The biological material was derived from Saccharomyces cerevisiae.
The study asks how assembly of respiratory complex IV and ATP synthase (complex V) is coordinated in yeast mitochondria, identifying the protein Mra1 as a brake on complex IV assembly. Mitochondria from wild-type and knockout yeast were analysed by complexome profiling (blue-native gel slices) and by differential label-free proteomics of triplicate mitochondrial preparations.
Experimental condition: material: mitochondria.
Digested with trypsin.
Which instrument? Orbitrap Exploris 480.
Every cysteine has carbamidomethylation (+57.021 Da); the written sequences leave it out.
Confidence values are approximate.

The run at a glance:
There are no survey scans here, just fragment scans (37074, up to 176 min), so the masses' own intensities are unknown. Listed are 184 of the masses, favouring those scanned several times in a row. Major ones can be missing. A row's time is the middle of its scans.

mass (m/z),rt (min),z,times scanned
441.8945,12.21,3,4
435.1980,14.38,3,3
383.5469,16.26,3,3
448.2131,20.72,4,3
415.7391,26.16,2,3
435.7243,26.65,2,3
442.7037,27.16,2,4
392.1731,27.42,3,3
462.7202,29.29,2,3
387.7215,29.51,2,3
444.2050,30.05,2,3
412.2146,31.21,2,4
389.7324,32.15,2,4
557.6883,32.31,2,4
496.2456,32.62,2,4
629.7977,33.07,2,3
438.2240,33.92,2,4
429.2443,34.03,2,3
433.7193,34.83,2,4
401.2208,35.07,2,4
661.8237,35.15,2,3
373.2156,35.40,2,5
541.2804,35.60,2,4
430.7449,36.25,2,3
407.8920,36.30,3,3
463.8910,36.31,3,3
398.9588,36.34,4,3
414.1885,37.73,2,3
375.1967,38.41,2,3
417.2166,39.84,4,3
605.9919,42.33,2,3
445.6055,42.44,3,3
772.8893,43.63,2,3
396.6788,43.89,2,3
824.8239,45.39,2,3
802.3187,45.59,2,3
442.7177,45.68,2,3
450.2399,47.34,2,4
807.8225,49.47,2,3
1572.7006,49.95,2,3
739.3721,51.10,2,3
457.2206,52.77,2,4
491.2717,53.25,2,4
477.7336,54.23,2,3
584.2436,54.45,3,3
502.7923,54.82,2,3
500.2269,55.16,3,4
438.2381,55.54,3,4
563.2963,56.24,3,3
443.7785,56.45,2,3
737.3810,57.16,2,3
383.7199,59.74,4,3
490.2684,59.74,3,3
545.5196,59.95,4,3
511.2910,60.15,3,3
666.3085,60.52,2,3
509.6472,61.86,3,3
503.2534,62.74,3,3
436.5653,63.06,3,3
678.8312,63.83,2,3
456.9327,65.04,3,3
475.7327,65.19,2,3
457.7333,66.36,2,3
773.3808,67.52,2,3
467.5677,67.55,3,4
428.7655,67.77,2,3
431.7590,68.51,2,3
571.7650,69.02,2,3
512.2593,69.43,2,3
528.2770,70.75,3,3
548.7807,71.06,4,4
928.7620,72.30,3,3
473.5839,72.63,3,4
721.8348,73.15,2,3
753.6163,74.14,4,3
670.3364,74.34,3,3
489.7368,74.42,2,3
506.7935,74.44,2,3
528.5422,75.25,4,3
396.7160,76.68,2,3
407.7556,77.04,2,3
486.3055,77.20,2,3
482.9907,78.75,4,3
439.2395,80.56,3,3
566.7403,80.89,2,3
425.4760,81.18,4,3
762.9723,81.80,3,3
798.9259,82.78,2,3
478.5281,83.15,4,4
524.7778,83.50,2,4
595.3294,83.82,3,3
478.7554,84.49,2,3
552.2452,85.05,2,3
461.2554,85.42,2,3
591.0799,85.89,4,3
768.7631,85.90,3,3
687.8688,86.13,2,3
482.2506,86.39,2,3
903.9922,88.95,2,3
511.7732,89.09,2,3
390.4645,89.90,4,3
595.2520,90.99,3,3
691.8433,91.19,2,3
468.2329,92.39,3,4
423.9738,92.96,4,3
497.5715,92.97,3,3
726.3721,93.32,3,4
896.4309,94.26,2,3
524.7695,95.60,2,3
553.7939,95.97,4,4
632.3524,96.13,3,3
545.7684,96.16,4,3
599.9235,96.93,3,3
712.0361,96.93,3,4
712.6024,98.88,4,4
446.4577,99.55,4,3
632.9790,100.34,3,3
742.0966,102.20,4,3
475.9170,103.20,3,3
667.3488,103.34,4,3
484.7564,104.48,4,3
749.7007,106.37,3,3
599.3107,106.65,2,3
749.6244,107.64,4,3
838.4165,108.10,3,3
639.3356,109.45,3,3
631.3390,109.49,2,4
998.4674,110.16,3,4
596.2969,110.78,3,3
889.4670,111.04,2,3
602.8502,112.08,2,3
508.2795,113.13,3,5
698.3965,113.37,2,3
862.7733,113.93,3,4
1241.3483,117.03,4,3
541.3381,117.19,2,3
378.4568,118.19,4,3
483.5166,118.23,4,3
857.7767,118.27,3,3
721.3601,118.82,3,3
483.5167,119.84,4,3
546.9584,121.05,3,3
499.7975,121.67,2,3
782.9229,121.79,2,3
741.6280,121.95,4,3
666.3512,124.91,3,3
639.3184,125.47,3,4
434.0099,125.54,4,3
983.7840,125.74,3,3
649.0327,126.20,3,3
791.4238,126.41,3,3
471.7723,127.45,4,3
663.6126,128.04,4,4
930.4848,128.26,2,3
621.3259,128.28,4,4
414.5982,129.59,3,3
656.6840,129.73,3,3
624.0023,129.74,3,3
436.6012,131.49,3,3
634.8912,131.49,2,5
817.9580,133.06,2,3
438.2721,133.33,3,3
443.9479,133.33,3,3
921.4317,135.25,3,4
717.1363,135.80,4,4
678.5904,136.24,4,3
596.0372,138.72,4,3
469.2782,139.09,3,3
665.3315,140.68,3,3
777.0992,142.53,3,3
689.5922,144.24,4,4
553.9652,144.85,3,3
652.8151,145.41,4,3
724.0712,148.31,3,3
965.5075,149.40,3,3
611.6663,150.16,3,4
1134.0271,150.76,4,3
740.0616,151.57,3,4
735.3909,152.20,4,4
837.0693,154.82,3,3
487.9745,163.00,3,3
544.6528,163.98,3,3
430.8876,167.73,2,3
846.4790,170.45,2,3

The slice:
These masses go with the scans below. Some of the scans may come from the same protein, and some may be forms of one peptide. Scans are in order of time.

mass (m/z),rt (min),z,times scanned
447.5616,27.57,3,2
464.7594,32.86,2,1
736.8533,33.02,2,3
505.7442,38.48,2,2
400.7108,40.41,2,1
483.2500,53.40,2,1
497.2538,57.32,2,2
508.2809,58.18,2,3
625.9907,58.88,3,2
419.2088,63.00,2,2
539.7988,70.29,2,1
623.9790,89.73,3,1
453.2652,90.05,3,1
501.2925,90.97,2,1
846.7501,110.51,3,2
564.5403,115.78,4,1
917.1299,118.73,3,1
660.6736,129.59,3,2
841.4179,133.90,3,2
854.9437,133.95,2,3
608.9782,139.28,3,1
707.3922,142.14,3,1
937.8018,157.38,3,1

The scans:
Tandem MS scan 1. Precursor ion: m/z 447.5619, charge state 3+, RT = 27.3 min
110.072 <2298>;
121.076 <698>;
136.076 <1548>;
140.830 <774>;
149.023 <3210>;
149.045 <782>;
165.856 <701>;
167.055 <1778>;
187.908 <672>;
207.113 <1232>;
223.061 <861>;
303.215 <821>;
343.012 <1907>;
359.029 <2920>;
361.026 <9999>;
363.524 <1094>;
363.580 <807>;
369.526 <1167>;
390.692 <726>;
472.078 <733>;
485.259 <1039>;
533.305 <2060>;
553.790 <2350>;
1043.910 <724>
Marked peaks:
* 303.215 = y(2) +KR
* 533.305 = y(4) +TE
* 485.259 = y(8)(2+)
* 553.790 = y(9)(2+) +H
* 369.526 = y(9)(3+)
* 207.113 = a(2)
* 110.072 = imm. H
* 136.076 = imm. Y
Possible sequences:
1. AYHGEHLTEKR: 90%

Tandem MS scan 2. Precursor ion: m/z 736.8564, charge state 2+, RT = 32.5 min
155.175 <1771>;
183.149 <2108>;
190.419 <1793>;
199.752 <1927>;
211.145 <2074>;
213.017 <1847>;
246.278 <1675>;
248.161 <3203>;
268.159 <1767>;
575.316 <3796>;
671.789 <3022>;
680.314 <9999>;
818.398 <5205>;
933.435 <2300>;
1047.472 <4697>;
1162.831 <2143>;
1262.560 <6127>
Marked peaks:
* 248.161 = y(2) +TK
* 575.316 = y(5) +AQQ
* 818.398 = y(7) +NE
* 933.435 = y(8) +N(deam)
* 1047.472 = y(9) +N
* 1262.560 = y(11) +SQ
* 680.314 = y(12)(2+) +P
* 211.145 = b(2) +LP
* 671.789 = y(12)-NH3(2+)
* 183.149 = a(2)
Possible sequences:
1. LPSQNN(deam)NEAQQTK: 80%
2. LPSQNNN(deam)EAQQTK: 5%

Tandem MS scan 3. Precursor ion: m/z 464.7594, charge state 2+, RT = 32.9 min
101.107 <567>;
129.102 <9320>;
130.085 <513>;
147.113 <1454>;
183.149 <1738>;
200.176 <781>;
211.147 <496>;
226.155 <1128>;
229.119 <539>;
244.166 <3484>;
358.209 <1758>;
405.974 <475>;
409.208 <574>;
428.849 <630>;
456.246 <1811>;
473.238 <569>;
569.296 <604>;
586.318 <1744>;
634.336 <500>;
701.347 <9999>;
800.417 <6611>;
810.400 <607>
Marked peaks:
* 147.113 = y(1) +K
* 244.166 = y(2) +P
* 358.209 = y(3) +N
* 473.238 = y(4) +D
* 586.318 = y(5) +L
* 701.347 = y(6) +D
* 800.417 = y(7) +V
* 129.102 = y(1)-H2O
* 130.085 = y(1)-NH3
* 226.155 = y(2)-H2O
* 569.296 = y(5)-NH3
* 211.147 = b(2)-NH3
* 101.107 = a(1)
* 200.176 = a(2)
* 456.246 = p-NH3(2+)
* 229.119 = int DL
Possible sequences:
1. KVDLDNPK: 99%

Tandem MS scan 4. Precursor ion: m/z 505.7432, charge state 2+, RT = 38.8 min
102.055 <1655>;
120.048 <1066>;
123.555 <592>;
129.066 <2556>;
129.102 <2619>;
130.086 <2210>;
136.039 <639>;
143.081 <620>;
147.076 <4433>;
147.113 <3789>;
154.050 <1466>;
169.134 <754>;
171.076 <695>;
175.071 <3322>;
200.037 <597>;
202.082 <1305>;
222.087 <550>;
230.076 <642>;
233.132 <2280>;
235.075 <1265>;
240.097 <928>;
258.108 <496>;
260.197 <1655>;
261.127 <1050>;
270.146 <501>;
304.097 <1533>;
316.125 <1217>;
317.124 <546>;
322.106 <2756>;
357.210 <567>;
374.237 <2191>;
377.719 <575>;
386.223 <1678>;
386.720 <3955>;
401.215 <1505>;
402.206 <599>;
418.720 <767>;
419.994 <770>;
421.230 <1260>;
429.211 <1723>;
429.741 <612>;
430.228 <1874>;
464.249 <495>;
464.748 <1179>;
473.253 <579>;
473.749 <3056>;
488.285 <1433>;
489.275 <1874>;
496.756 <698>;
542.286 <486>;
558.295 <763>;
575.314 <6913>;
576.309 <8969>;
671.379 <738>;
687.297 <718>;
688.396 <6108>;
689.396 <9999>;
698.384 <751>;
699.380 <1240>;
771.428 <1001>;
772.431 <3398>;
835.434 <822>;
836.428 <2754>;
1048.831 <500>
Marked peaks:
* 147.113 = y(1) +K
* 260.197 = y(2) +I
* 374.237 = y(3) +N
* 489.275 = y(4) +N(deam)
* 576.309 = y(5) +S
* 689.396 = y(6) +L
* 836.428 = y(7) +M(ox)
* 418.720 = y(7)(2+)
* 175.071 = b(2) +SS
* 322.106 = b(3) +M(ox)
* 129.102 = y(1)-H2O
* 130.086 = y(1)-NH3
* 357.210 = y(3)-NH3
* 558.295 = y(5)-H2O
* 671.379 = y(6)-H2O
* 258.108 = b(3)-CH4SO
* 304.097 = b(3)-H2O
* 687.297 = b(7)-CH4SO
* 147.076 = a(2)
* 473.749 = p-CH4SO(2+)
* 233.132 = int M(ox)L-CO
* 235.075 = int SM(ox)
* 261.127 = int M(ox)L
Possible sequences:
1. SSM(ox)LSN(deam)NIK: 85%
2. SSM(ox)LSNN(deam)IK: 5%

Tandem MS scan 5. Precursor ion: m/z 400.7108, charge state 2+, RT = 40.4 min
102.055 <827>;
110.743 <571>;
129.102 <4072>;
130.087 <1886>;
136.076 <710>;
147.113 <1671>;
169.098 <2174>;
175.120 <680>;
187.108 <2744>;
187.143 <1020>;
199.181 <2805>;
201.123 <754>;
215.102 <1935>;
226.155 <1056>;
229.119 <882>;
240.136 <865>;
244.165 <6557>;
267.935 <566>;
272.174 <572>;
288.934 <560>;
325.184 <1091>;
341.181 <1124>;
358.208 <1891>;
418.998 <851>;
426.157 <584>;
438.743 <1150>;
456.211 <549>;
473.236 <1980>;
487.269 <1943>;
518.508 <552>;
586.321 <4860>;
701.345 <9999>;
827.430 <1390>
Against scan 3, this peptide measures about 128.10 Da lighter. The peaks in common include that scan's y(1), y(2), y(3), y(4), y(5) and y(6).
Marked peaks:
* 147.113 = y(1) +K
* 244.165 = y(2) +P
* 358.208 = y(3) +N
* 473.236 = y(4) +D
* 586.321 = y(5) +L
* 701.345 = y(6) +D
* 215.102 = b(2) +VD
* 129.102 = y(1)-H2O
* 130.087 = y(1)-NH3
* 226.155 = y(2)-H2O
* 341.181 = y(3)-NH3
* 456.211 = y(4)-NH3
* 187.108 = a(2)
* 201.123 = int DL-CO
* 229.119 = int DL
Possible sequences:
1. VDLDNPK: 99%

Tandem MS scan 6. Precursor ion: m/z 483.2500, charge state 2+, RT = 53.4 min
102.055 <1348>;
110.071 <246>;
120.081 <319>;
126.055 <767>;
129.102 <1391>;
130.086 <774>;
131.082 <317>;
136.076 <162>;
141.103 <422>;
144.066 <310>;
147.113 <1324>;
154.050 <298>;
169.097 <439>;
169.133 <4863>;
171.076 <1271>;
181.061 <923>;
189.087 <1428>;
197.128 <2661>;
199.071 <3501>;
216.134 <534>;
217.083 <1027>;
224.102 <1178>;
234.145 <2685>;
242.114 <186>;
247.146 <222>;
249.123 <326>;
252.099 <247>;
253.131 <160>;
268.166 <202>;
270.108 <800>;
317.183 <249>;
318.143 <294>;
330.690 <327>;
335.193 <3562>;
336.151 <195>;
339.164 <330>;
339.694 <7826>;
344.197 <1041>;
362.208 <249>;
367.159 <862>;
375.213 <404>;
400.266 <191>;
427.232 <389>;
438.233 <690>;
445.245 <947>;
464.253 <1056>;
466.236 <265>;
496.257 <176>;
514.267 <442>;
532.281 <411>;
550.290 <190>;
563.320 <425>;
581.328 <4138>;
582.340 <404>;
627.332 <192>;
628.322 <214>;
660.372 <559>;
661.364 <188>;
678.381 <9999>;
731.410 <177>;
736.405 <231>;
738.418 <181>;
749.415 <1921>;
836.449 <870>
Marked peaks:
* 147.113 = y(1) +K
* 234.145 = y(2) +S
* 335.193 = y(3) +T
* 581.328 = y(5) +VF
* 678.381 = y(6) +P
* 339.694 = y(6)(2+)
* 749.415 = y(7) +A
* 375.213 = y(7)(2+)
* 836.449 = y(8) +S
* 217.083 = b(2) +ES
* 129.102 = y(1)-H2O
* 130.086 = y(1)-NH3
* 216.134 = y(2)-H2O
* 317.183 = y(3)-H2O
* 464.253 = y(4)-H2O
* 563.320 = y(5)-H2O
* 660.372 = y(6)-H2O
* 330.690 = y(6)-H2O(2+)
* 731.410 = y(7)-H2O
* 199.071 = b(2)-H2O
* 270.108 = b(3)-H2O
* 367.159 = b(4)-H2O
* 102.055 = a(1)
* 189.087 = a(2)
* 141.103 = int AP-CO
* 169.097 = int AP
* 169.133 = int PV-CO
* 197.128 = int PV
* 247.146 = int VF
* 249.123 = int FT
* 268.166 = int APV
* 344.197 = int PVF
* 445.245 = int PVFT
* 120.081 = imm. F
Possible sequences:
1. ESAPVFTSK: 99%

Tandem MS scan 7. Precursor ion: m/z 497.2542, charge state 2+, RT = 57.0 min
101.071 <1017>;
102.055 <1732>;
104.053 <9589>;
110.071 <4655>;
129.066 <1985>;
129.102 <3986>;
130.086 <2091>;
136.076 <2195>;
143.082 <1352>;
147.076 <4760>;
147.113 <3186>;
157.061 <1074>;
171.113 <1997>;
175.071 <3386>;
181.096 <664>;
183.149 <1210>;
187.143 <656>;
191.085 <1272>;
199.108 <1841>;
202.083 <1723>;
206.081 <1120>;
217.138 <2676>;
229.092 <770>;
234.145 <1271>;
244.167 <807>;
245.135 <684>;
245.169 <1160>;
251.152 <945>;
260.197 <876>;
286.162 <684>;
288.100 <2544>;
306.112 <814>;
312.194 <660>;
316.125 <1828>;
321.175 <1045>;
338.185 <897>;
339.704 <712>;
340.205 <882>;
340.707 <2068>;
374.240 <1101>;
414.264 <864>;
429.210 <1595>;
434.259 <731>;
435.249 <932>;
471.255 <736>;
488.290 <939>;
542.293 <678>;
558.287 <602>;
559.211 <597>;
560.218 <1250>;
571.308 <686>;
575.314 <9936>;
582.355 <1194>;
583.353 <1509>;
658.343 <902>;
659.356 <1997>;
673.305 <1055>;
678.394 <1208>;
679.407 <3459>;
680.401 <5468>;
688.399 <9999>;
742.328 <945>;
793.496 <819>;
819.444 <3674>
Relative to scan 4, this peptide measures about 16.98 Da lighter. Recurring here: scan 4's b(2), y(1), y(2) and y(3). Moved by the same mass: that scan's y(7) to 819.444.
Marked peaks:
* 147.113 = y(1) +K
* 260.197 = y(2) +I
* 374.240 = y(3) +N
* 575.314 = y(5) +SN
* 688.399 = y(6) +L
* 819.444 = y(7) +M
* 175.071 = b(2) +SS
* 306.112 = b(3) +M
* 129.102 = y(1)-H2O
* 130.086 = y(1)-NH3
* 471.255 = y(4)-NH3
* 558.287 = y(5)-NH3
* 157.061 = b(2)-H2O
* 288.100 = b(3)-H2O
* 147.076 = a(2)
* 202.083 = int SN
* 229.092 = int NN
* 316.125 = int SNN
* 429.210 = int LSNN
* 104.053 = imm. M
Possible sequences:
1. SSMLSNNIK: 99%

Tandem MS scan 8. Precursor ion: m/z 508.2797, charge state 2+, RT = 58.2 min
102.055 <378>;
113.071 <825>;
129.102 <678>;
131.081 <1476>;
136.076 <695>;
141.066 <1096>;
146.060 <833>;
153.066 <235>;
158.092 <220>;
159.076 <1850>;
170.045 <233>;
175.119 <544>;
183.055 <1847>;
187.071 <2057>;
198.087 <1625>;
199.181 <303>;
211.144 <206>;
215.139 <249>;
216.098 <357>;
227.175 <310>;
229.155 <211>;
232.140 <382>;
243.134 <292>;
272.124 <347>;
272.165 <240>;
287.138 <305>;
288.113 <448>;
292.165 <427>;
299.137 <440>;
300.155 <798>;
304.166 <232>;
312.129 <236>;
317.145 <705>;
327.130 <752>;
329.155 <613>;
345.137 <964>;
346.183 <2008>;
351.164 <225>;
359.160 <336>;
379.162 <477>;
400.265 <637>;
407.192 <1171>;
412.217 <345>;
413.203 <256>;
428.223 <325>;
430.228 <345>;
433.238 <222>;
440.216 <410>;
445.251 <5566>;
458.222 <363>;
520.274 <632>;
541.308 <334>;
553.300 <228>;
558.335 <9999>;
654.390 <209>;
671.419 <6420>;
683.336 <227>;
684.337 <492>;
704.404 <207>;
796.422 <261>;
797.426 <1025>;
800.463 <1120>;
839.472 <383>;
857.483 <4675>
Marked peaks:
* 175.119 = y(1) +R
* 232.140 = y(2) +G
* 346.183 = y(3) +N
* 445.251 = y(4) +V
* 558.335 = y(5) +L
* 671.419 = y(6) +I
* 800.463 = y(7) +E
* 857.483 = y(8) +G
* 159.076 = b(2) +GT
* 216.098 = b(3) +G
* 345.137 = b(4) +E
* 458.222 = b(5) +I
* 158.092 = y(1)-NH3
* 329.155 = y(3)-NH3
* 428.223 = y(4)-NH3
* 541.308 = y(5)-NH3
* 654.390 = y(6)-NH3
* 839.472 = y(8)-H2O
* 141.066 = b(2)-H2O
* 198.087 = b(3)-H2O
* 327.130 = b(4)-H2O
* 440.216 = b(5)-H2O
* 553.300 = b(6)-H2O
* 131.081 = a(2)
* 317.145 = a(4)
* 430.228 = a(5)
* 187.071 = int GE
* 199.181 = int IL-CO
* 215.139 = int EI-CO
* 227.175 = int IL
* 243.134 = int EI
* 300.155 = int GEI
* 102.055 = imm. E
Possible sequences:
1. GTGEILVNGR: 99%

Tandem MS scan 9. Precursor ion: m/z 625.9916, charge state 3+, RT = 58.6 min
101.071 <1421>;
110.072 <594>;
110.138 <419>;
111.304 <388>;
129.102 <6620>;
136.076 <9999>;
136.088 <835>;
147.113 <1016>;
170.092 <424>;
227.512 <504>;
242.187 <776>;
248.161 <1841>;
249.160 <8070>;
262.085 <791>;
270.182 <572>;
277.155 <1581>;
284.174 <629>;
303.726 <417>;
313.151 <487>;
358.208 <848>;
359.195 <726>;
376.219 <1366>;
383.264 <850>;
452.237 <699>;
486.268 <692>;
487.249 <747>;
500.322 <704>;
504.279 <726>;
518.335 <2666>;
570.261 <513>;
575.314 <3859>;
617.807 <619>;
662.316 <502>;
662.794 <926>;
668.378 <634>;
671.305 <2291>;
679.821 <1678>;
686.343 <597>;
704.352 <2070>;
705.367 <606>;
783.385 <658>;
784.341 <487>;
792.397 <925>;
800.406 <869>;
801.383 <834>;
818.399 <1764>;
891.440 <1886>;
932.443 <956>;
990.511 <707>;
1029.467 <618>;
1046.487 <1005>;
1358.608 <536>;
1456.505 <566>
Marked peaks:
* 147.113 = y(1) +K
* 248.161 = y(2) +T
* 376.219 = y(3) +Q
* 504.279 = y(4) +Q
* 575.314 = y(5) +A
* 704.352 = y(6) +E
* 818.399 = y(7) +N
* 932.443 = y(8) +N
* 1046.487 = y(9) +N
* 679.821 = y(12)(2+) +PSQ
* 800.406 = y(14)(2+) +KL
* 277.155 = b(2) +YI
* 518.335 = b(4) +KL
* 129.102 = y(1)-H2O
* 358.208 = y(3)-H2O
* 359.195 = y(3)-NH3
* 486.268 = y(4)-H2O
* 487.249 = y(4)-NH3
* 686.343 = y(6)-H2O
* 801.383 = y(7)-NH3
* 1029.467 = y(9)-NH3
* 671.305 = y(12)-NH3(2+)
* 500.322 = b(4)-H2O
* 249.160 = a(2)
* 242.187 = int IK
* 313.151 = int PSQ
* 101.071 = imm. Q
* 136.076 = imm. Y
Possible sequences:
1. YIKLPSQNNNEAQQTK: 99%

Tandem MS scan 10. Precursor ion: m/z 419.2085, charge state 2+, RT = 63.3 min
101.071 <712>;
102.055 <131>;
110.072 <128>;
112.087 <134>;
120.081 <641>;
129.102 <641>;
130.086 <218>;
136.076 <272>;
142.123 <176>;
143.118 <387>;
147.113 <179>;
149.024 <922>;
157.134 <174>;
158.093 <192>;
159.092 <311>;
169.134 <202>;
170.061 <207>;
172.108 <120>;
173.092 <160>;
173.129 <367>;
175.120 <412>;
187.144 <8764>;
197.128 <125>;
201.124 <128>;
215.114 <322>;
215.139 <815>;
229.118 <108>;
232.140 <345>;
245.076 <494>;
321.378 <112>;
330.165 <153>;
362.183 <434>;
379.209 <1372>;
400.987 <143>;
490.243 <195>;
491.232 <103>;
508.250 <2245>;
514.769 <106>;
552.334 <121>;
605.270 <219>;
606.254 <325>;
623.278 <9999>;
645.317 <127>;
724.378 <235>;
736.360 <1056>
Marked peaks:
* 175.120 = y(1) +R
* 232.140 = y(2) +G
* 379.209 = y(3) +F
* 508.250 = y(4) +E
* 623.278 = y(5) +D
* 736.360 = y(6) +L
* 215.139 = b(2) +TL
* 330.165 = b(3) +D
* 158.093 = y(1)-NH3
* 215.114 = y(2)-NH3
* 362.183 = y(3)-NH3
* 490.243 = y(4)-H2O
* 605.270 = y(5)-H2O
* 606.254 = y(5)-NH3
* 197.128 = b(2)-H2O
* 187.144 = a(2)
* 201.124 = int LD-CO
* 229.118 = int LD
* 245.076 = int DE
* 102.055 = imm. E
* 112.087 = imm. R-NH3
* 120.081 = imm. F
Possible sequences:
1. TLDEFGR: 99%

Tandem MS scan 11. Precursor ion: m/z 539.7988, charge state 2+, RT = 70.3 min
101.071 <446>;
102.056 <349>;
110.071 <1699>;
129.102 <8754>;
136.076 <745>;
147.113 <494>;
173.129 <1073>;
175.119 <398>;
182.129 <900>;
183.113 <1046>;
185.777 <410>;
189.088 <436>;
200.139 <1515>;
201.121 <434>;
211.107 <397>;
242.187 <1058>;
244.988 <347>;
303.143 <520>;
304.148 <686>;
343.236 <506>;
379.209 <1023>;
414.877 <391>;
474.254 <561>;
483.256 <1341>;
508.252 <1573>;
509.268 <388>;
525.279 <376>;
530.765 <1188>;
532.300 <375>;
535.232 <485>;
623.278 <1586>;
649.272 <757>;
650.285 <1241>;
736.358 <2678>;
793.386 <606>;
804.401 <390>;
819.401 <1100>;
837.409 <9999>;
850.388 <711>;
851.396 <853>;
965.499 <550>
Against scan 10, this peptide measures about 241.18 Da heavier. Recurring here: that scan's y(1), y(3), y(4), y(5) and y(6).
Marked peaks:
* 175.119 = y(1) +R
* 379.209 = y(3) +FG
* 508.252 = y(4) +E
* 623.278 = y(5) +D
* 736.358 = y(6) +L
* 837.409 = y(7) +T
* 965.499 = y(8) +K
* 483.256 = y(8)(2+)
* 242.187 = b(2) +IK
* 343.236 = b(3) +T
* 819.401 = y(7)-H2O
* 474.254 = y(8)-H2O(2+)
* 102.056 = imm. E
Possible sequences:
1. IKTLDEFGR: 99%

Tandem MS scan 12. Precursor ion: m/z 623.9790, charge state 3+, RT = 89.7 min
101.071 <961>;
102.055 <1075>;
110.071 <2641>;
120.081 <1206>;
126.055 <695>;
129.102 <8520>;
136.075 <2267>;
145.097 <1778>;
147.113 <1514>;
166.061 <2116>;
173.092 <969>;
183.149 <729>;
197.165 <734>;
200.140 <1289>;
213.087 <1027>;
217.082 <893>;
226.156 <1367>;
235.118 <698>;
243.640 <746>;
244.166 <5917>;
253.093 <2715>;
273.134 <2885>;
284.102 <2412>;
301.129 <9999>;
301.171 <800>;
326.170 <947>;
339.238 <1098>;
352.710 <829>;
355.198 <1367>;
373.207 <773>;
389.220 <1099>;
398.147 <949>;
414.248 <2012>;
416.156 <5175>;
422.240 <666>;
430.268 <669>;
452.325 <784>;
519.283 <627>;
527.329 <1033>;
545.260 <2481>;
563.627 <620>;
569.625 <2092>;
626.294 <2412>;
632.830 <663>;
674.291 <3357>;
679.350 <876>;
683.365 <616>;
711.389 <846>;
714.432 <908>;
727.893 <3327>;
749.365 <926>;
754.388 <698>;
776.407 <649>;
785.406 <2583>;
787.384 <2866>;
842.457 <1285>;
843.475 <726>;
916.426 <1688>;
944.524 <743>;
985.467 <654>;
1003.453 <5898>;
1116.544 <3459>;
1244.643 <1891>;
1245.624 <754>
Marked peaks:
* 147.113 = y(1) +K
* 244.166 = y(2) +P
* 373.207 = y(3) +E
* 545.260 = y(5) +GD
* 273.134 = y(5)(2+)
* 674.291 = y(6) +E
* 787.384 = y(7) +L
* 916.426 = y(8) +E
* 1003.453 = y(9) +S
* 1116.544 = y(10) +L
* 1244.643 = y(11) +K
* 727.893 = y(13)(2+) +PI
* 785.406 = y(14)(2+) +D
* 569.625 = y(15)(3+) +H
* 301.129 = b(2) +YH
* 416.156 = b(3) +D
* 626.294 = b(5) +PI
* 754.388 = b(6) +K
* 749.365 = b(13)(2+)
* 129.102 = y(1)-H2O
* 226.156 = y(2)-H2O
* 355.198 = y(3)-H2O
* 776.407 = y(14)-H2O(2+)
* 398.147 = b(3)-H2O
* 213.087 = int DP
* 217.082 = int SE
* 253.093 = int HD
* 326.170 = int DPI
* 339.238 = int PIK
* 452.325 = int PIKL
* 102.055 = imm. E
* 110.071 = imm. H
* 136.075 = imm. Y
Possible sequences:
1. YHDPIKLSELEGDEPK: 99%

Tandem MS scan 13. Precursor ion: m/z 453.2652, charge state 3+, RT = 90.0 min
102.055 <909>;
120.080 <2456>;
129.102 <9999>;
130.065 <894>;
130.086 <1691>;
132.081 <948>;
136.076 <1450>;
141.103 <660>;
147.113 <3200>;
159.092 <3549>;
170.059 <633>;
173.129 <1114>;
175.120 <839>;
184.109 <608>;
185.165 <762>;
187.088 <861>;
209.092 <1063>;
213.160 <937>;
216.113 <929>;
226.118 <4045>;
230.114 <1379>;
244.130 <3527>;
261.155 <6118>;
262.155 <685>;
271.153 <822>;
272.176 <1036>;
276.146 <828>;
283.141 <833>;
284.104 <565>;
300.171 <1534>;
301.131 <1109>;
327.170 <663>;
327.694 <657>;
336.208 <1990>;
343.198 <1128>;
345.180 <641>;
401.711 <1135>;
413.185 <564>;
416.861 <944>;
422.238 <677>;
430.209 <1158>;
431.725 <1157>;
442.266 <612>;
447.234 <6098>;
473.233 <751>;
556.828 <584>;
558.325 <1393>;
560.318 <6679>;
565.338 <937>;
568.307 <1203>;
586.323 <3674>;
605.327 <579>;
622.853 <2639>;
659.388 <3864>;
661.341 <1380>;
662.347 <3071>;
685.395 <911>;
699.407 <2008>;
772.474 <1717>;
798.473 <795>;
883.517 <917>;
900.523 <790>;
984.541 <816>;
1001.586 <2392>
Marked peaks:
* 147.113 = y(1) +K
* 261.155 = y(2) +N
* 447.234 = y(3) +W
* 560.318 = y(4) +L
* 659.388 = y(5) +V
* 772.474 = y(6) +I
* 900.523 = y(7) +Q
* 1001.586 = y(8) +T
* 565.338 = y(9)(2+) +K
* 622.853 = y(10)(2+) +D
* 586.323 = b(5)
* 699.407 = b(6) +I
* 798.473 = b(7) +V
* 129.102 = y(1)-H2O
* 130.086 = y(1)-NH3
* 244.130 = y(2)-NH3
* 430.209 = y(3)-NH3
* 984.541 = y(8)-NH3
* 556.828 = y(9)-NH3(2+)
* 568.307 = b(5)-H2O
* 558.325 = a(5)
* 185.165 = int IV-CO
* 213.160 = int IV
* 230.114 = int TQ
* 272.176 = int LW-CO
* 300.171 = int LW
* 301.131 = int WN
* 343.198 = int TQI
* 442.266 = int TQIV
* 473.233 = int DKTQ
* 159.092 = imm. W
Possible sequences:
1. IDKTQIVLWNK: 99%

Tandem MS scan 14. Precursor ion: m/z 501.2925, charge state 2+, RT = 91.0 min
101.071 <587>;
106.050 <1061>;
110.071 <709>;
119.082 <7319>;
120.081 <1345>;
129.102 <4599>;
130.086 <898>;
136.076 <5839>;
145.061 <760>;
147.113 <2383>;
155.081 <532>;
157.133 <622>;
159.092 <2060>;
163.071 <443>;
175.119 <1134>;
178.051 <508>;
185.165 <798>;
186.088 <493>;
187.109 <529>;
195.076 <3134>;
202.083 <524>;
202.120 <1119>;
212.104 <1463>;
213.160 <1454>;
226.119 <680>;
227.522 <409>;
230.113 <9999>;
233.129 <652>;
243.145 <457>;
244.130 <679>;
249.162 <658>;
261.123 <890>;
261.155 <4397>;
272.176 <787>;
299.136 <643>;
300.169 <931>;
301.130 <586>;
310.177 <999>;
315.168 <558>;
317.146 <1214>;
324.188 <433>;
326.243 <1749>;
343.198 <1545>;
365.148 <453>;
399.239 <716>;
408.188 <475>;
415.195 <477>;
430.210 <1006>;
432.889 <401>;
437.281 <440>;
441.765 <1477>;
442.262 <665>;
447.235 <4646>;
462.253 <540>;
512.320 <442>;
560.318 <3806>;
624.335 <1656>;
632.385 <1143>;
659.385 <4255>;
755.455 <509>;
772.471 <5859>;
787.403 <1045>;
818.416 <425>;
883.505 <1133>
Relative to scan 13, the neutral mass is about 356.20 Da lighter. Recurring here: scan 13's y(1), y(2), y(3), y(4), y(5) and y(6). Shifted by that mass: scan 13's b(5) to 230.113 (b(2) here), b(6) to 343.198 (b(3) here), b(7) to 442.262 (b(4) here).
Marked peaks:
* 147.113 = y(1) +K
* 261.155 = y(2) +N
* 447.235 = y(3) +W
* 560.318 = y(4) +L
* 659.385 = y(5) +V
* 772.471 = y(6) +I
* 230.113 = b(2) +TQ
* 343.198 = b(3) +I
* 442.262 = b(4) +V
* 129.102 = y(1)-H2O
* 130.086 = y(1)-NH3
* 243.145 = y(2)-H2O
* 244.130 = y(2)-NH3
* 430.210 = y(3)-NH3
* 883.505 = y(7)-NH3
* 212.104 = b(2)-H2O
* 202.120 = a(2)
* 185.165 = int IV-CO
* 213.160 = int IV
* 272.176 = int LW-CO
* 300.169 = int LW
* 301.130 = int WN
* 326.243 = int IVL
* 399.239 = int VLW
* 512.320 = int IVLW
* 101.071 = imm. Q
* 159.092 = imm. W
Possible sequences:
1. TQIVLWNK: 99%

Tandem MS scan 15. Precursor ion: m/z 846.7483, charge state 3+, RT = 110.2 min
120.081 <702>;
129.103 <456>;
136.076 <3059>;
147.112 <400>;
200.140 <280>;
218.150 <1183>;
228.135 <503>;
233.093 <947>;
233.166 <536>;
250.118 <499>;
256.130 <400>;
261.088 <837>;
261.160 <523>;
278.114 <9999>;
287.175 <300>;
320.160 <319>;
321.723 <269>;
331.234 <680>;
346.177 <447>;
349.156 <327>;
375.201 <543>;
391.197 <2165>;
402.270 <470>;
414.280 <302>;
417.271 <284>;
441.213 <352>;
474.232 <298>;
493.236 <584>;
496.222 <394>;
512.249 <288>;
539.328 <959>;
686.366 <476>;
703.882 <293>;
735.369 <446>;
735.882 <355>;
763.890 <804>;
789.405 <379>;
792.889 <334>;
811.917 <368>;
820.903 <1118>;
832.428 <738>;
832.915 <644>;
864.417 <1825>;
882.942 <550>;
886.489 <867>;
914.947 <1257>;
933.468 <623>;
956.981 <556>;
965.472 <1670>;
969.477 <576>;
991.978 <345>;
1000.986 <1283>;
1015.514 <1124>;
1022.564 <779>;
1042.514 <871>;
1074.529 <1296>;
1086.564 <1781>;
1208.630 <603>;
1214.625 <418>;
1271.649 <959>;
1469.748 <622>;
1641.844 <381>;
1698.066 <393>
Marked peaks:
* 147.112 = y(1) +K
* 218.150 = y(2) +A
* 331.234 = y(3) +I
* 402.270 = y(4) +A
* 539.328 = y(5) +H
* 686.366 = y(6) +M(ox)
* 886.489 = y(8) +SI
* 1015.514 = y(9) +E
* 1086.564 = y(10) +A
* 1214.625 = y(11) +Q
* 1271.649 = y(12) +G
* 1469.748 = y(14) +PT
* 735.369 = y(14)(2+)
* 763.890 = y(15)(2+) +G
* 820.903 = y(17)(2+) +GG
* 864.417 = y(18)(2+) +S
* 914.947 = y(19)(2+) +T
* 965.472 = y(20)(2+) +T
* 1000.986 = y(21)(2+) +A
* 1074.529 = y(22)(2+) +F
* 278.114 = b(2) +YN
* 391.197 = b(3) +I
* 129.103 = y(1)-H2O
* 200.140 = y(2)-H2O
* 1022.564 = y(10)-CH4SO
* 811.917 = y(17)-H2O(2+)
* 832.428 = y(18)-CH4SO(2+)
* 933.468 = y(20)-CH4SO(2+)
* 991.978 = y(21)-H2O(2+)
* 261.088 = b(2)-NH3
* 250.118 = a(2)
* 228.135 = int NI
* 233.166 = int IF-CO
* 256.130 = int GPT
* 261.160 = int IF
* 320.160 = int FAT
* 375.201 = int NIF
* 120.081 = imm. F
* 136.076 = imm. Y
Possible sequences:
1. YNIFATTSGGGPTGQAESIM(ox)HAIAK: 99%

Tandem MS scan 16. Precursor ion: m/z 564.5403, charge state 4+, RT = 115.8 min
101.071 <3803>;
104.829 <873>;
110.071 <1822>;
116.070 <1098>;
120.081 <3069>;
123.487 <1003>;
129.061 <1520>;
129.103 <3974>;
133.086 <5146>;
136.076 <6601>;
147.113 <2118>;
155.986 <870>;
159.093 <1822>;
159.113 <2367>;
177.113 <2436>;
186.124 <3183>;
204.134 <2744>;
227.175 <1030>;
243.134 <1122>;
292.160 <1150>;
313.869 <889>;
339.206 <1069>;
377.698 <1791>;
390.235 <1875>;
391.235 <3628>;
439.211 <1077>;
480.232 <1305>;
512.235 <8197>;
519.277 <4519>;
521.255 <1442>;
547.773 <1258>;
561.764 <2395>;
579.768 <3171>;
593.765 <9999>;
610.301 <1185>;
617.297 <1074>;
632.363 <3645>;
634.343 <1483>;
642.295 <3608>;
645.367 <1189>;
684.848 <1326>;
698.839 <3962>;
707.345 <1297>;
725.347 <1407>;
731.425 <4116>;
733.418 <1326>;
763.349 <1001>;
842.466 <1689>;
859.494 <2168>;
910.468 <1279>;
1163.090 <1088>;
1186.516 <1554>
Marked peaks:
* 147.113 = y(1) +K
* 204.134 = y(2) +G
* 390.235 = y(4) +SV
* 519.277 = y(5) +E
* 632.363 = y(6) +I
* 731.425 = y(7) +V
* 859.494 = y(8) +Q
* 763.349 = b(6)
* 512.235 = b(8)(2+) +IM(ox)
* 1186.516 = b(9) +Y
* 593.765 = b(9)(2+)
* 642.295 = b(10)(2+) +P
* 698.839 = b(11)(2+) +L
* 129.103 = y(1)-H2O
* 186.124 = y(2)-H2O
* 842.466 = y(8)-NH3
* 243.134 = int IE
* 339.206 = int PLQ
* 101.071 = imm. Q
* 136.076 = imm. Y
Possible sequences:
1. M(ox)KDRESIM(ox)YPLQVIESVGK: 99%

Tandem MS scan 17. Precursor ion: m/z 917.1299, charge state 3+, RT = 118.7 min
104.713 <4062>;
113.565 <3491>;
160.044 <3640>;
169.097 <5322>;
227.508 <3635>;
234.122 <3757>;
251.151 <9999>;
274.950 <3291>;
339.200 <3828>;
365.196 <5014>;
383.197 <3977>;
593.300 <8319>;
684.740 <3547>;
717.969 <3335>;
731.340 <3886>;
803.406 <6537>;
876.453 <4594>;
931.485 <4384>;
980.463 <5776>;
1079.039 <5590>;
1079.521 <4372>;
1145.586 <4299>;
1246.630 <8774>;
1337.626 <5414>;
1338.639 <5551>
Marked peaks:
* 1145.586 = y(9)
* 1246.630 = y(10) +T
* 1079.039 = y(18)(2+)
* 251.151 = b(2) +LH
* 365.196 = b(3) +N
* 593.300 = b(5) +ID
* 931.485 = b(8) +PQL
* 339.200 = int PQL
Possible sequences:
1. LHNIDPQLTNDEITSELSQYYKK: 90%

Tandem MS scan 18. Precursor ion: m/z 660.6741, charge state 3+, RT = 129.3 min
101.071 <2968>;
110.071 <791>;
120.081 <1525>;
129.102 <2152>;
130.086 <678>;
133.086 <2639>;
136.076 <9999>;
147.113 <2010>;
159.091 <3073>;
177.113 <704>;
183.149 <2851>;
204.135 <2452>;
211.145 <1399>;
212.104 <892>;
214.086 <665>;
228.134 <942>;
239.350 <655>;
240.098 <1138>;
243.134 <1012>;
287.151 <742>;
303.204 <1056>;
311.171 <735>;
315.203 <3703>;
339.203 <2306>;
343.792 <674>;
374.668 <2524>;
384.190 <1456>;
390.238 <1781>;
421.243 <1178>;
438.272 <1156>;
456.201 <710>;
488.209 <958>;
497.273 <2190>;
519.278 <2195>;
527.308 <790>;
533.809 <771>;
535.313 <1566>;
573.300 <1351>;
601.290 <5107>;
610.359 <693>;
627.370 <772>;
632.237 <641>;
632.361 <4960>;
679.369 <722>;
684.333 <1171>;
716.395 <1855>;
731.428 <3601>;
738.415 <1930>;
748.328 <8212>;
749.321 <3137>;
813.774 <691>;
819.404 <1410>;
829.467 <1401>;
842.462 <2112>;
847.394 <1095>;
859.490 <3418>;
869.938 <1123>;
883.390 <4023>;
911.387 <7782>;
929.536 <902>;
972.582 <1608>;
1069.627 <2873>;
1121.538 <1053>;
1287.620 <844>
Compared with scan 16, this peptide measures about 275.13 Da lighter. Shared peaks include that scan's y(1), y(2), y(4), y(5), y(6), y(7) and y(8). Shifted by that mass, divided by the ion's charge: that scan's b(6) to 488.209 (b(4) here), b(8)(2+) to 374.668 (b(6)(2+) here), b(9) to 911.387 (b(7) here), b(9)(2+) to 456.201 (b(7)(2+) here).
Marked peaks:
* 147.113 = y(1) +K
* 204.135 = y(2) +G
* 303.204 = y(3) +V
* 390.238 = y(4) +S
* 519.278 = y(5) +E
* 632.361 = y(6) +I
* 731.428 = y(7) +V
* 859.490 = y(8) +Q
* 972.582 = y(9) +L
* 1069.627 = y(10) +P
* 535.313 = y(10)(2+)
* 488.209 = b(4)
* 601.290 = b(5) +I
* 748.328 = b(6) +M(ox)
* 374.668 = b(6)(2+)
* 911.387 = b(7) +Y
* 456.201 = b(7)(2+)
* 1121.538 = b(9) +PL
* 129.102 = y(1)-H2O
* 130.086 = y(1)-NH3
* 842.462 = y(8)-NH3
* 421.243 = y(8)-H2O(2+)
* 684.333 = b(6)-CH4SO
* 847.394 = b(7)-CH4SO
* 573.300 = a(5)
* 183.149 = int PL-CO
* 211.145 = int PL
* 228.134 = int QV
* 243.134 = int IE
* 339.203 = int PLQ
* 438.272 = int PLQV
* 101.071 = imm. Q
* 136.076 = imm. Y
Possible sequences:
1. DRESIM(ox)YPLQVIESVGK: 99%

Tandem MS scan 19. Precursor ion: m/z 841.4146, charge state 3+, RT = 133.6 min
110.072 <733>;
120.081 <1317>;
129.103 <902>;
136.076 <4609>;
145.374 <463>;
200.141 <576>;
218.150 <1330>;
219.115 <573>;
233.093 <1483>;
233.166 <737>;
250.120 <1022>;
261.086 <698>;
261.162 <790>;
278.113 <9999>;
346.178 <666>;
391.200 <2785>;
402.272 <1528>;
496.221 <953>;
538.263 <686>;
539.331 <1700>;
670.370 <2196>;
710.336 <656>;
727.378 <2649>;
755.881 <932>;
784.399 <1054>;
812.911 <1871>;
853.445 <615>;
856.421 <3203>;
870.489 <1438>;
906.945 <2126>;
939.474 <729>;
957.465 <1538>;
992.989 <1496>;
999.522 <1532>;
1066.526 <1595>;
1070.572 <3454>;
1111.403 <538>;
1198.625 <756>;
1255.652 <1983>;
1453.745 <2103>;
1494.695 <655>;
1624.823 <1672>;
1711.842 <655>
Compared with scan 15, the neutral mass is about 16.00 Da lighter. Recurring here: scan 15's b(2), b(3), y(2), y(4) and y(5). Moved by the same mass: scan 15's y(6) to 670.370, y(8) to 870.489, y(9) to 999.522, y(10) to 1070.572, y(11) to 1198.625.
Marked peaks:
* 218.150 = y(2) +AK
* 402.272 = y(4) +AI
* 539.331 = y(5) +H
* 670.370 = y(6) +M
* 870.489 = y(8) +SI
* 999.522 = y(9) +E
* 1070.572 = y(10) +A
* 1198.625 = y(11) +Q
* 1255.652 = y(12) +G
* 1453.745 = y(14) +PT
* 727.378 = y(14)(2+)
* 755.881 = y(15)(2+) +G
* 784.399 = y(16)(2+) +G
* 1624.823 = y(17) +G
* 812.911 = y(17)(2+)
* 1711.842 = y(18) +S
* 856.421 = y(18)(2+)
* 906.945 = y(19)(2+) +T
* 957.465 = y(20)(2+) +T
* 992.989 = y(21)(2+) +A
* 1066.526 = y(22)(2+) +F
* 278.113 = b(2) +YN
* 391.200 = b(3) +I
* 538.263 = b(4) +F
* 129.103 = y(1)-H2O
* 200.141 = y(2)-H2O
* 261.086 = b(2)-NH3
* 250.120 = a(2)
* 219.115 = int FA
* 233.166 = int IF-CO
* 261.162 = int IF
* 110.072 = imm. H
* 120.081 = imm. F
* 136.076 = imm. Y
Possible sequences:
1. YNIFATTSGGGPTGQAESIMHAIAK: 99%

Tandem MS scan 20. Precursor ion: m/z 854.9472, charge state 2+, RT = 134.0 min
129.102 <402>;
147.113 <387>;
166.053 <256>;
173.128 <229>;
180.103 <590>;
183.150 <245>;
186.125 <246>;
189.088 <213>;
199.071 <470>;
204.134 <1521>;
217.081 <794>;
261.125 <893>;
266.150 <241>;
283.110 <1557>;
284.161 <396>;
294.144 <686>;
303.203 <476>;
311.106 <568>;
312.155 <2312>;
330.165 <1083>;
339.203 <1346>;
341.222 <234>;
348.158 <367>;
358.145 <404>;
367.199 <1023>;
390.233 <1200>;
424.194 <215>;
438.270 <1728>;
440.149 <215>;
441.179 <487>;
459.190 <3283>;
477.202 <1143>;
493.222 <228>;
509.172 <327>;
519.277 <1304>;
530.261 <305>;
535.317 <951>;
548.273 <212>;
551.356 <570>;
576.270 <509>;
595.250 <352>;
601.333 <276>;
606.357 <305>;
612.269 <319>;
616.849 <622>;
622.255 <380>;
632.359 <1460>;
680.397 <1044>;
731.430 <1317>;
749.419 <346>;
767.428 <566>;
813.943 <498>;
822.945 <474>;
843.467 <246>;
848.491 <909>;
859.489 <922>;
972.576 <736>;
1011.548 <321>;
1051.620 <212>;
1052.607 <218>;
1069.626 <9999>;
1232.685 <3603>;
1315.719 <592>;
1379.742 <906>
Against scan 18, this peptide measures about 271.12 Da lighter. Shared peaks include that scan's y(4), y(5), y(6), y(7), y(8), y(9), y(10) and y(10)(2+). Shifted by that mass: that scan's b(4) to 217.081 (b(2) here), b(5) to 330.165 (b(3) here), b(6) to 477.202 (b(4) here).
Marked peaks:
* 147.113 = y(1) +K
* 204.134 = y(2) +G
* 303.203 = y(3) +V
* 390.233 = y(4) +S
* 519.277 = y(5) +E
* 632.359 = y(6) +I
* 731.430 = y(7) +V
* 859.489 = y(8) +Q
* 972.576 = y(9) +L
* 1069.626 = y(10) +P
* 535.317 = y(10)(2+)
* 1232.685 = y(11) +Y
* 616.849 = y(11)(2+)
* 217.081 = b(2) +ES
* 330.165 = b(3) +I
* 477.202 = b(4) +M(ox)
* 129.102 = y(1)-H2O
* 186.125 = y(2)-H2O
* 1051.620 = y(10)-H2O
* 1052.607 = y(10)-NH3
* 1315.719 = y(12)-CH4SO
* 199.071 = b(2)-H2O
* 312.155 = b(3)-H2O
* 459.190 = b(4)-H2O
* 576.270 = b(5)-CH4SO
* 622.255 = b(5)-H2O
* 189.088 = a(2)
* 822.945 = p-CH4SO(2+)
* 261.125 = int IM(ox)
* 283.110 = int M(ox)Y-CO
* 311.106 = int M(ox)Y
* 339.203 = int PLQ
* 348.158 = int SIM(ox)
* 424.194 = int IM(ox)Y
* 438.270 = int PLQV
* 551.356 = int PLQVI
* 680.397 = int PLQVIE
Possible sequences:
1. ESIM(ox)YPLQVIESVGK: 99%

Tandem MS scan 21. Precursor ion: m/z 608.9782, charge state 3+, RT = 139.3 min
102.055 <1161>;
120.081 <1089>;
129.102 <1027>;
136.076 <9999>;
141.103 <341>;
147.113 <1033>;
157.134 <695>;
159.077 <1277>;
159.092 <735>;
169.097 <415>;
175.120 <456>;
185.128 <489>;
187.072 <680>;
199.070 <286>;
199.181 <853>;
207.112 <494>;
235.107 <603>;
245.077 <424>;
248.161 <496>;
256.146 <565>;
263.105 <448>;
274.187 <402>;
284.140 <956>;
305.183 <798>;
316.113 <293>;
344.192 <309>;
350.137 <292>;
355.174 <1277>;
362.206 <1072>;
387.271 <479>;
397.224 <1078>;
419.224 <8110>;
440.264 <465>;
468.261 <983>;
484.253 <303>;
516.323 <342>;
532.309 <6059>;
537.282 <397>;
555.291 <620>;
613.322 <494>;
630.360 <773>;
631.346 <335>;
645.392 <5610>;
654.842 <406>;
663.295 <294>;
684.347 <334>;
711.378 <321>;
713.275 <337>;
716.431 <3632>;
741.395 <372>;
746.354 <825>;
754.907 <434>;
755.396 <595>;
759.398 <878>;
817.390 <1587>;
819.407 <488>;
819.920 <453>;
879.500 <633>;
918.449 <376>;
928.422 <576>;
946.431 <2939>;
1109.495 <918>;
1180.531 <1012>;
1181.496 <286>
Marked peaks:
* 147.113 = y(1) +K
* 248.161 = y(2) +T
* 305.183 = y(3) +G
* 362.206 = y(4) +G
* 419.224 = y(5) +G
* 532.309 = y(6) +I
* 645.392 = y(7) +L
* 716.431 = y(8) +A
* 879.500 = y(9) +Y
* 169.097 = b(2) +AP
* 355.174 = b(3) +W
* 468.261 = b(4) +I
* 555.291 = b(5) +S
* 817.390 = b(7) +FD
* 946.431 = b(8) +E
* 1109.495 = b(9) +Y
* 1180.531 = b(10) +A
* 129.102 = y(1)-H2O
* 344.192 = y(4)-H2O
* 819.920 = y(15)-H2O(2+)
* 537.282 = b(5)-H2O
* 684.347 = b(6)-H2O
* 928.422 = b(8)-H2O
* 141.103 = a(2)
* 440.264 = a(4)
* 157.134 = int AL-CO
* 159.077 = int GT
* 185.128 = int AL
* 207.112 = int SF-CO
* 235.107 = int SF
* 245.077 = int DE
* 256.146 = int PW-CO
* 263.105 = int FD
* 284.140 = int PW
* 350.137 = int SFD
* 397.224 = int PWI
* 484.253 = int PWIS
* 746.354 = int PWISFD
* 102.055 = imm. E
* 120.081 = imm. F
* 136.076 = imm. Y
* 159.092 = imm. W
Possible sequences:
1. APWISFDEYALIGGGTK: 99%

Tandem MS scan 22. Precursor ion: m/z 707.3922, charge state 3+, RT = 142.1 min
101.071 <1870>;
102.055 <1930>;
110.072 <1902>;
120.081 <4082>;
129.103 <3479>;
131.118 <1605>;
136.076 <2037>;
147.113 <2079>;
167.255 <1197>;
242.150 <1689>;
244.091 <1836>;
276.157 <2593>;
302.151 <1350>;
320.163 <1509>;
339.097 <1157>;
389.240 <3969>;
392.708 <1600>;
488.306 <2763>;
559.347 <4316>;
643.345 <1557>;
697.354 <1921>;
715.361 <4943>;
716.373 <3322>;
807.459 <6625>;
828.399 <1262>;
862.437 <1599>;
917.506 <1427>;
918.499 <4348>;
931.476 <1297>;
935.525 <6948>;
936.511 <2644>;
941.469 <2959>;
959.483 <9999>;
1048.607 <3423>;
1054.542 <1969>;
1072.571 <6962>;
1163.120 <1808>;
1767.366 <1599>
Marked peaks:
* 147.113 = y(1) +K
* 276.157 = y(2) +E
* 389.240 = y(3) +L
* 488.306 = y(4) +V
* 559.347 = y(5) +A
* 807.459 = y(7) +TF
* 935.525 = y(8) +Q
* 1048.607 = y(9) +L
* 244.091 = b(3) +GGE
* 715.361 = b(7)
* 959.483 = b(9) +PF
* 1072.571 = b(10) +L
* 129.103 = y(1)-H2O
* 917.506 = y(8)-H2O
* 918.499 = y(8)-NH3
* 697.354 = b(7)-H2O
* 941.469 = b(9)-H2O
* 1054.542 = b(10)-H2O
* 242.150 = int LQ
* 302.151 = int TFA-H2O
* 320.163 = int TFA
* 101.071 = imm. Q
* 102.055 = imm. E
* 120.081 = imm. F
Possible sequences:
1. GGEIKETPFLLQTFAVLEK: 99%

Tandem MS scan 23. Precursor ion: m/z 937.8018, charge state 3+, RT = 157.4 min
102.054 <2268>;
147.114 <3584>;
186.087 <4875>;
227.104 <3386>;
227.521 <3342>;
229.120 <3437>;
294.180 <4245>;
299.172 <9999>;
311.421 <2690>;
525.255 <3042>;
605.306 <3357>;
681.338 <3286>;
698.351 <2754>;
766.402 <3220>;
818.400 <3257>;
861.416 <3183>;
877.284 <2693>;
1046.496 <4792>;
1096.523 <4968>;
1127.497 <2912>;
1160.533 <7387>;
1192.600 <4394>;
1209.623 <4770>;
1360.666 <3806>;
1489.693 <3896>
Marked peaks:
* 147.114 = y(1) +K
* 294.180 = y(2) +F
* 698.351 = y(5) +QEF
* 861.416 = y(6) +Y
* 1046.496 = y(8) +NA
* 1160.533 = y(9) +N
* 1360.666 = y(11) +SL
* 1489.693 = y(12) +E
* 186.087 = b(2) +QG
* 299.172 = b(3) +L
* 766.402 = b(7)
* 1096.523 = b(10) +DSQ
* 1209.623 = b(11) +L
* 681.338 = y(5)-NH3
* 1192.600 = b(11)-NH3
* 227.104 = int PE
* 102.054 = imm. E
Possible sequences:
1. QGLPEIQDSQLLESLNNAYQEFFK: 98%

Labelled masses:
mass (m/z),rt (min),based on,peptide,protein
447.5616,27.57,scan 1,AYHGEHLTEKR,NAM9
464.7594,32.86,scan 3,KVDLDNPK,COQ2
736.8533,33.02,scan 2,LPSQNN(deam)NEAQQTK (site uncertain),MRPS9
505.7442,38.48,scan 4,SSM(ox)LSN(deam)NIK (site uncertain),MRPS9
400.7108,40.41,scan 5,VDLDNPK,COQ2
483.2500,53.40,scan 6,ESAPVFTSK,COQ2
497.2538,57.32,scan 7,SSMLSNNIK,MRPS9
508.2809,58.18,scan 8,GTGEILVNGR,MRPS9
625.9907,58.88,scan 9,YIKLPSQNNNEAQQTK,MRPS9
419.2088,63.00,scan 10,TLDEFGR,MRPS9
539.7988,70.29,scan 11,IKTLDEFGR,MRPS9
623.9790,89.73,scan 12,YHDPIKLSELEGDEPK,NAM9
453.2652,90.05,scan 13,IDKTQIVLWNK,NAM9
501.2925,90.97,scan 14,TQIVLWNK,NAM9
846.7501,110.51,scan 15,YNIFATTSGGGPTGQAESIM(ox)HAIAK,MRPS9
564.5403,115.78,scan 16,M(ox)KDRESIM(ox)YPLQVIESVGK,MRPS9
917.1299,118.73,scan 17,LHNIDPQLTNDEITSELSQYYKK,MRPS9
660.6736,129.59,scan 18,DRESIM(ox)YPLQVIESVGK,MRPS9
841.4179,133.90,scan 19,YNIFATTSGGGPTGQAESIMHAIAK,MRPS9
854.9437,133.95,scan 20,ESIM(ox)YPLQVIESVGK,MRPS9
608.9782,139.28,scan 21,APWISFDEYALIGGGTK,MRPS9
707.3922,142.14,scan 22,GGEIKETPFLLQTFAVLEK,NAM9
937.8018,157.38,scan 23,QGLPEIQDSQLLESLNNAYQEFFK,NAM9

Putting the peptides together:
- Scans 1, 12, 13, 14, 22 and 23: 6 peptides of Small ribosomal subunit protein uS4m (NAM9, P27929). These scans cover residues 54-64, 85-103, 174-184, 270-293 and 382-397 of its 486 residues.
- Scans 2, 4, 7, 8, 9, 10, 11, 15, 16, 17, 18, 19, 20 and 21: 12 peptides of Small ribosomal subunit protein uS9m (MRPS9, P38120). These scans cover residues 65-97, 113-153, 172-181 and 190-233 of its 278 residues.
- Scans 3, 5 and 6: 3 peptides of 4-hydroxybenzoate polyprenyltransferase, mitochondrial (COQ2, P32378). These scans cover residues 48-56 and 333-340 of its 372 residues.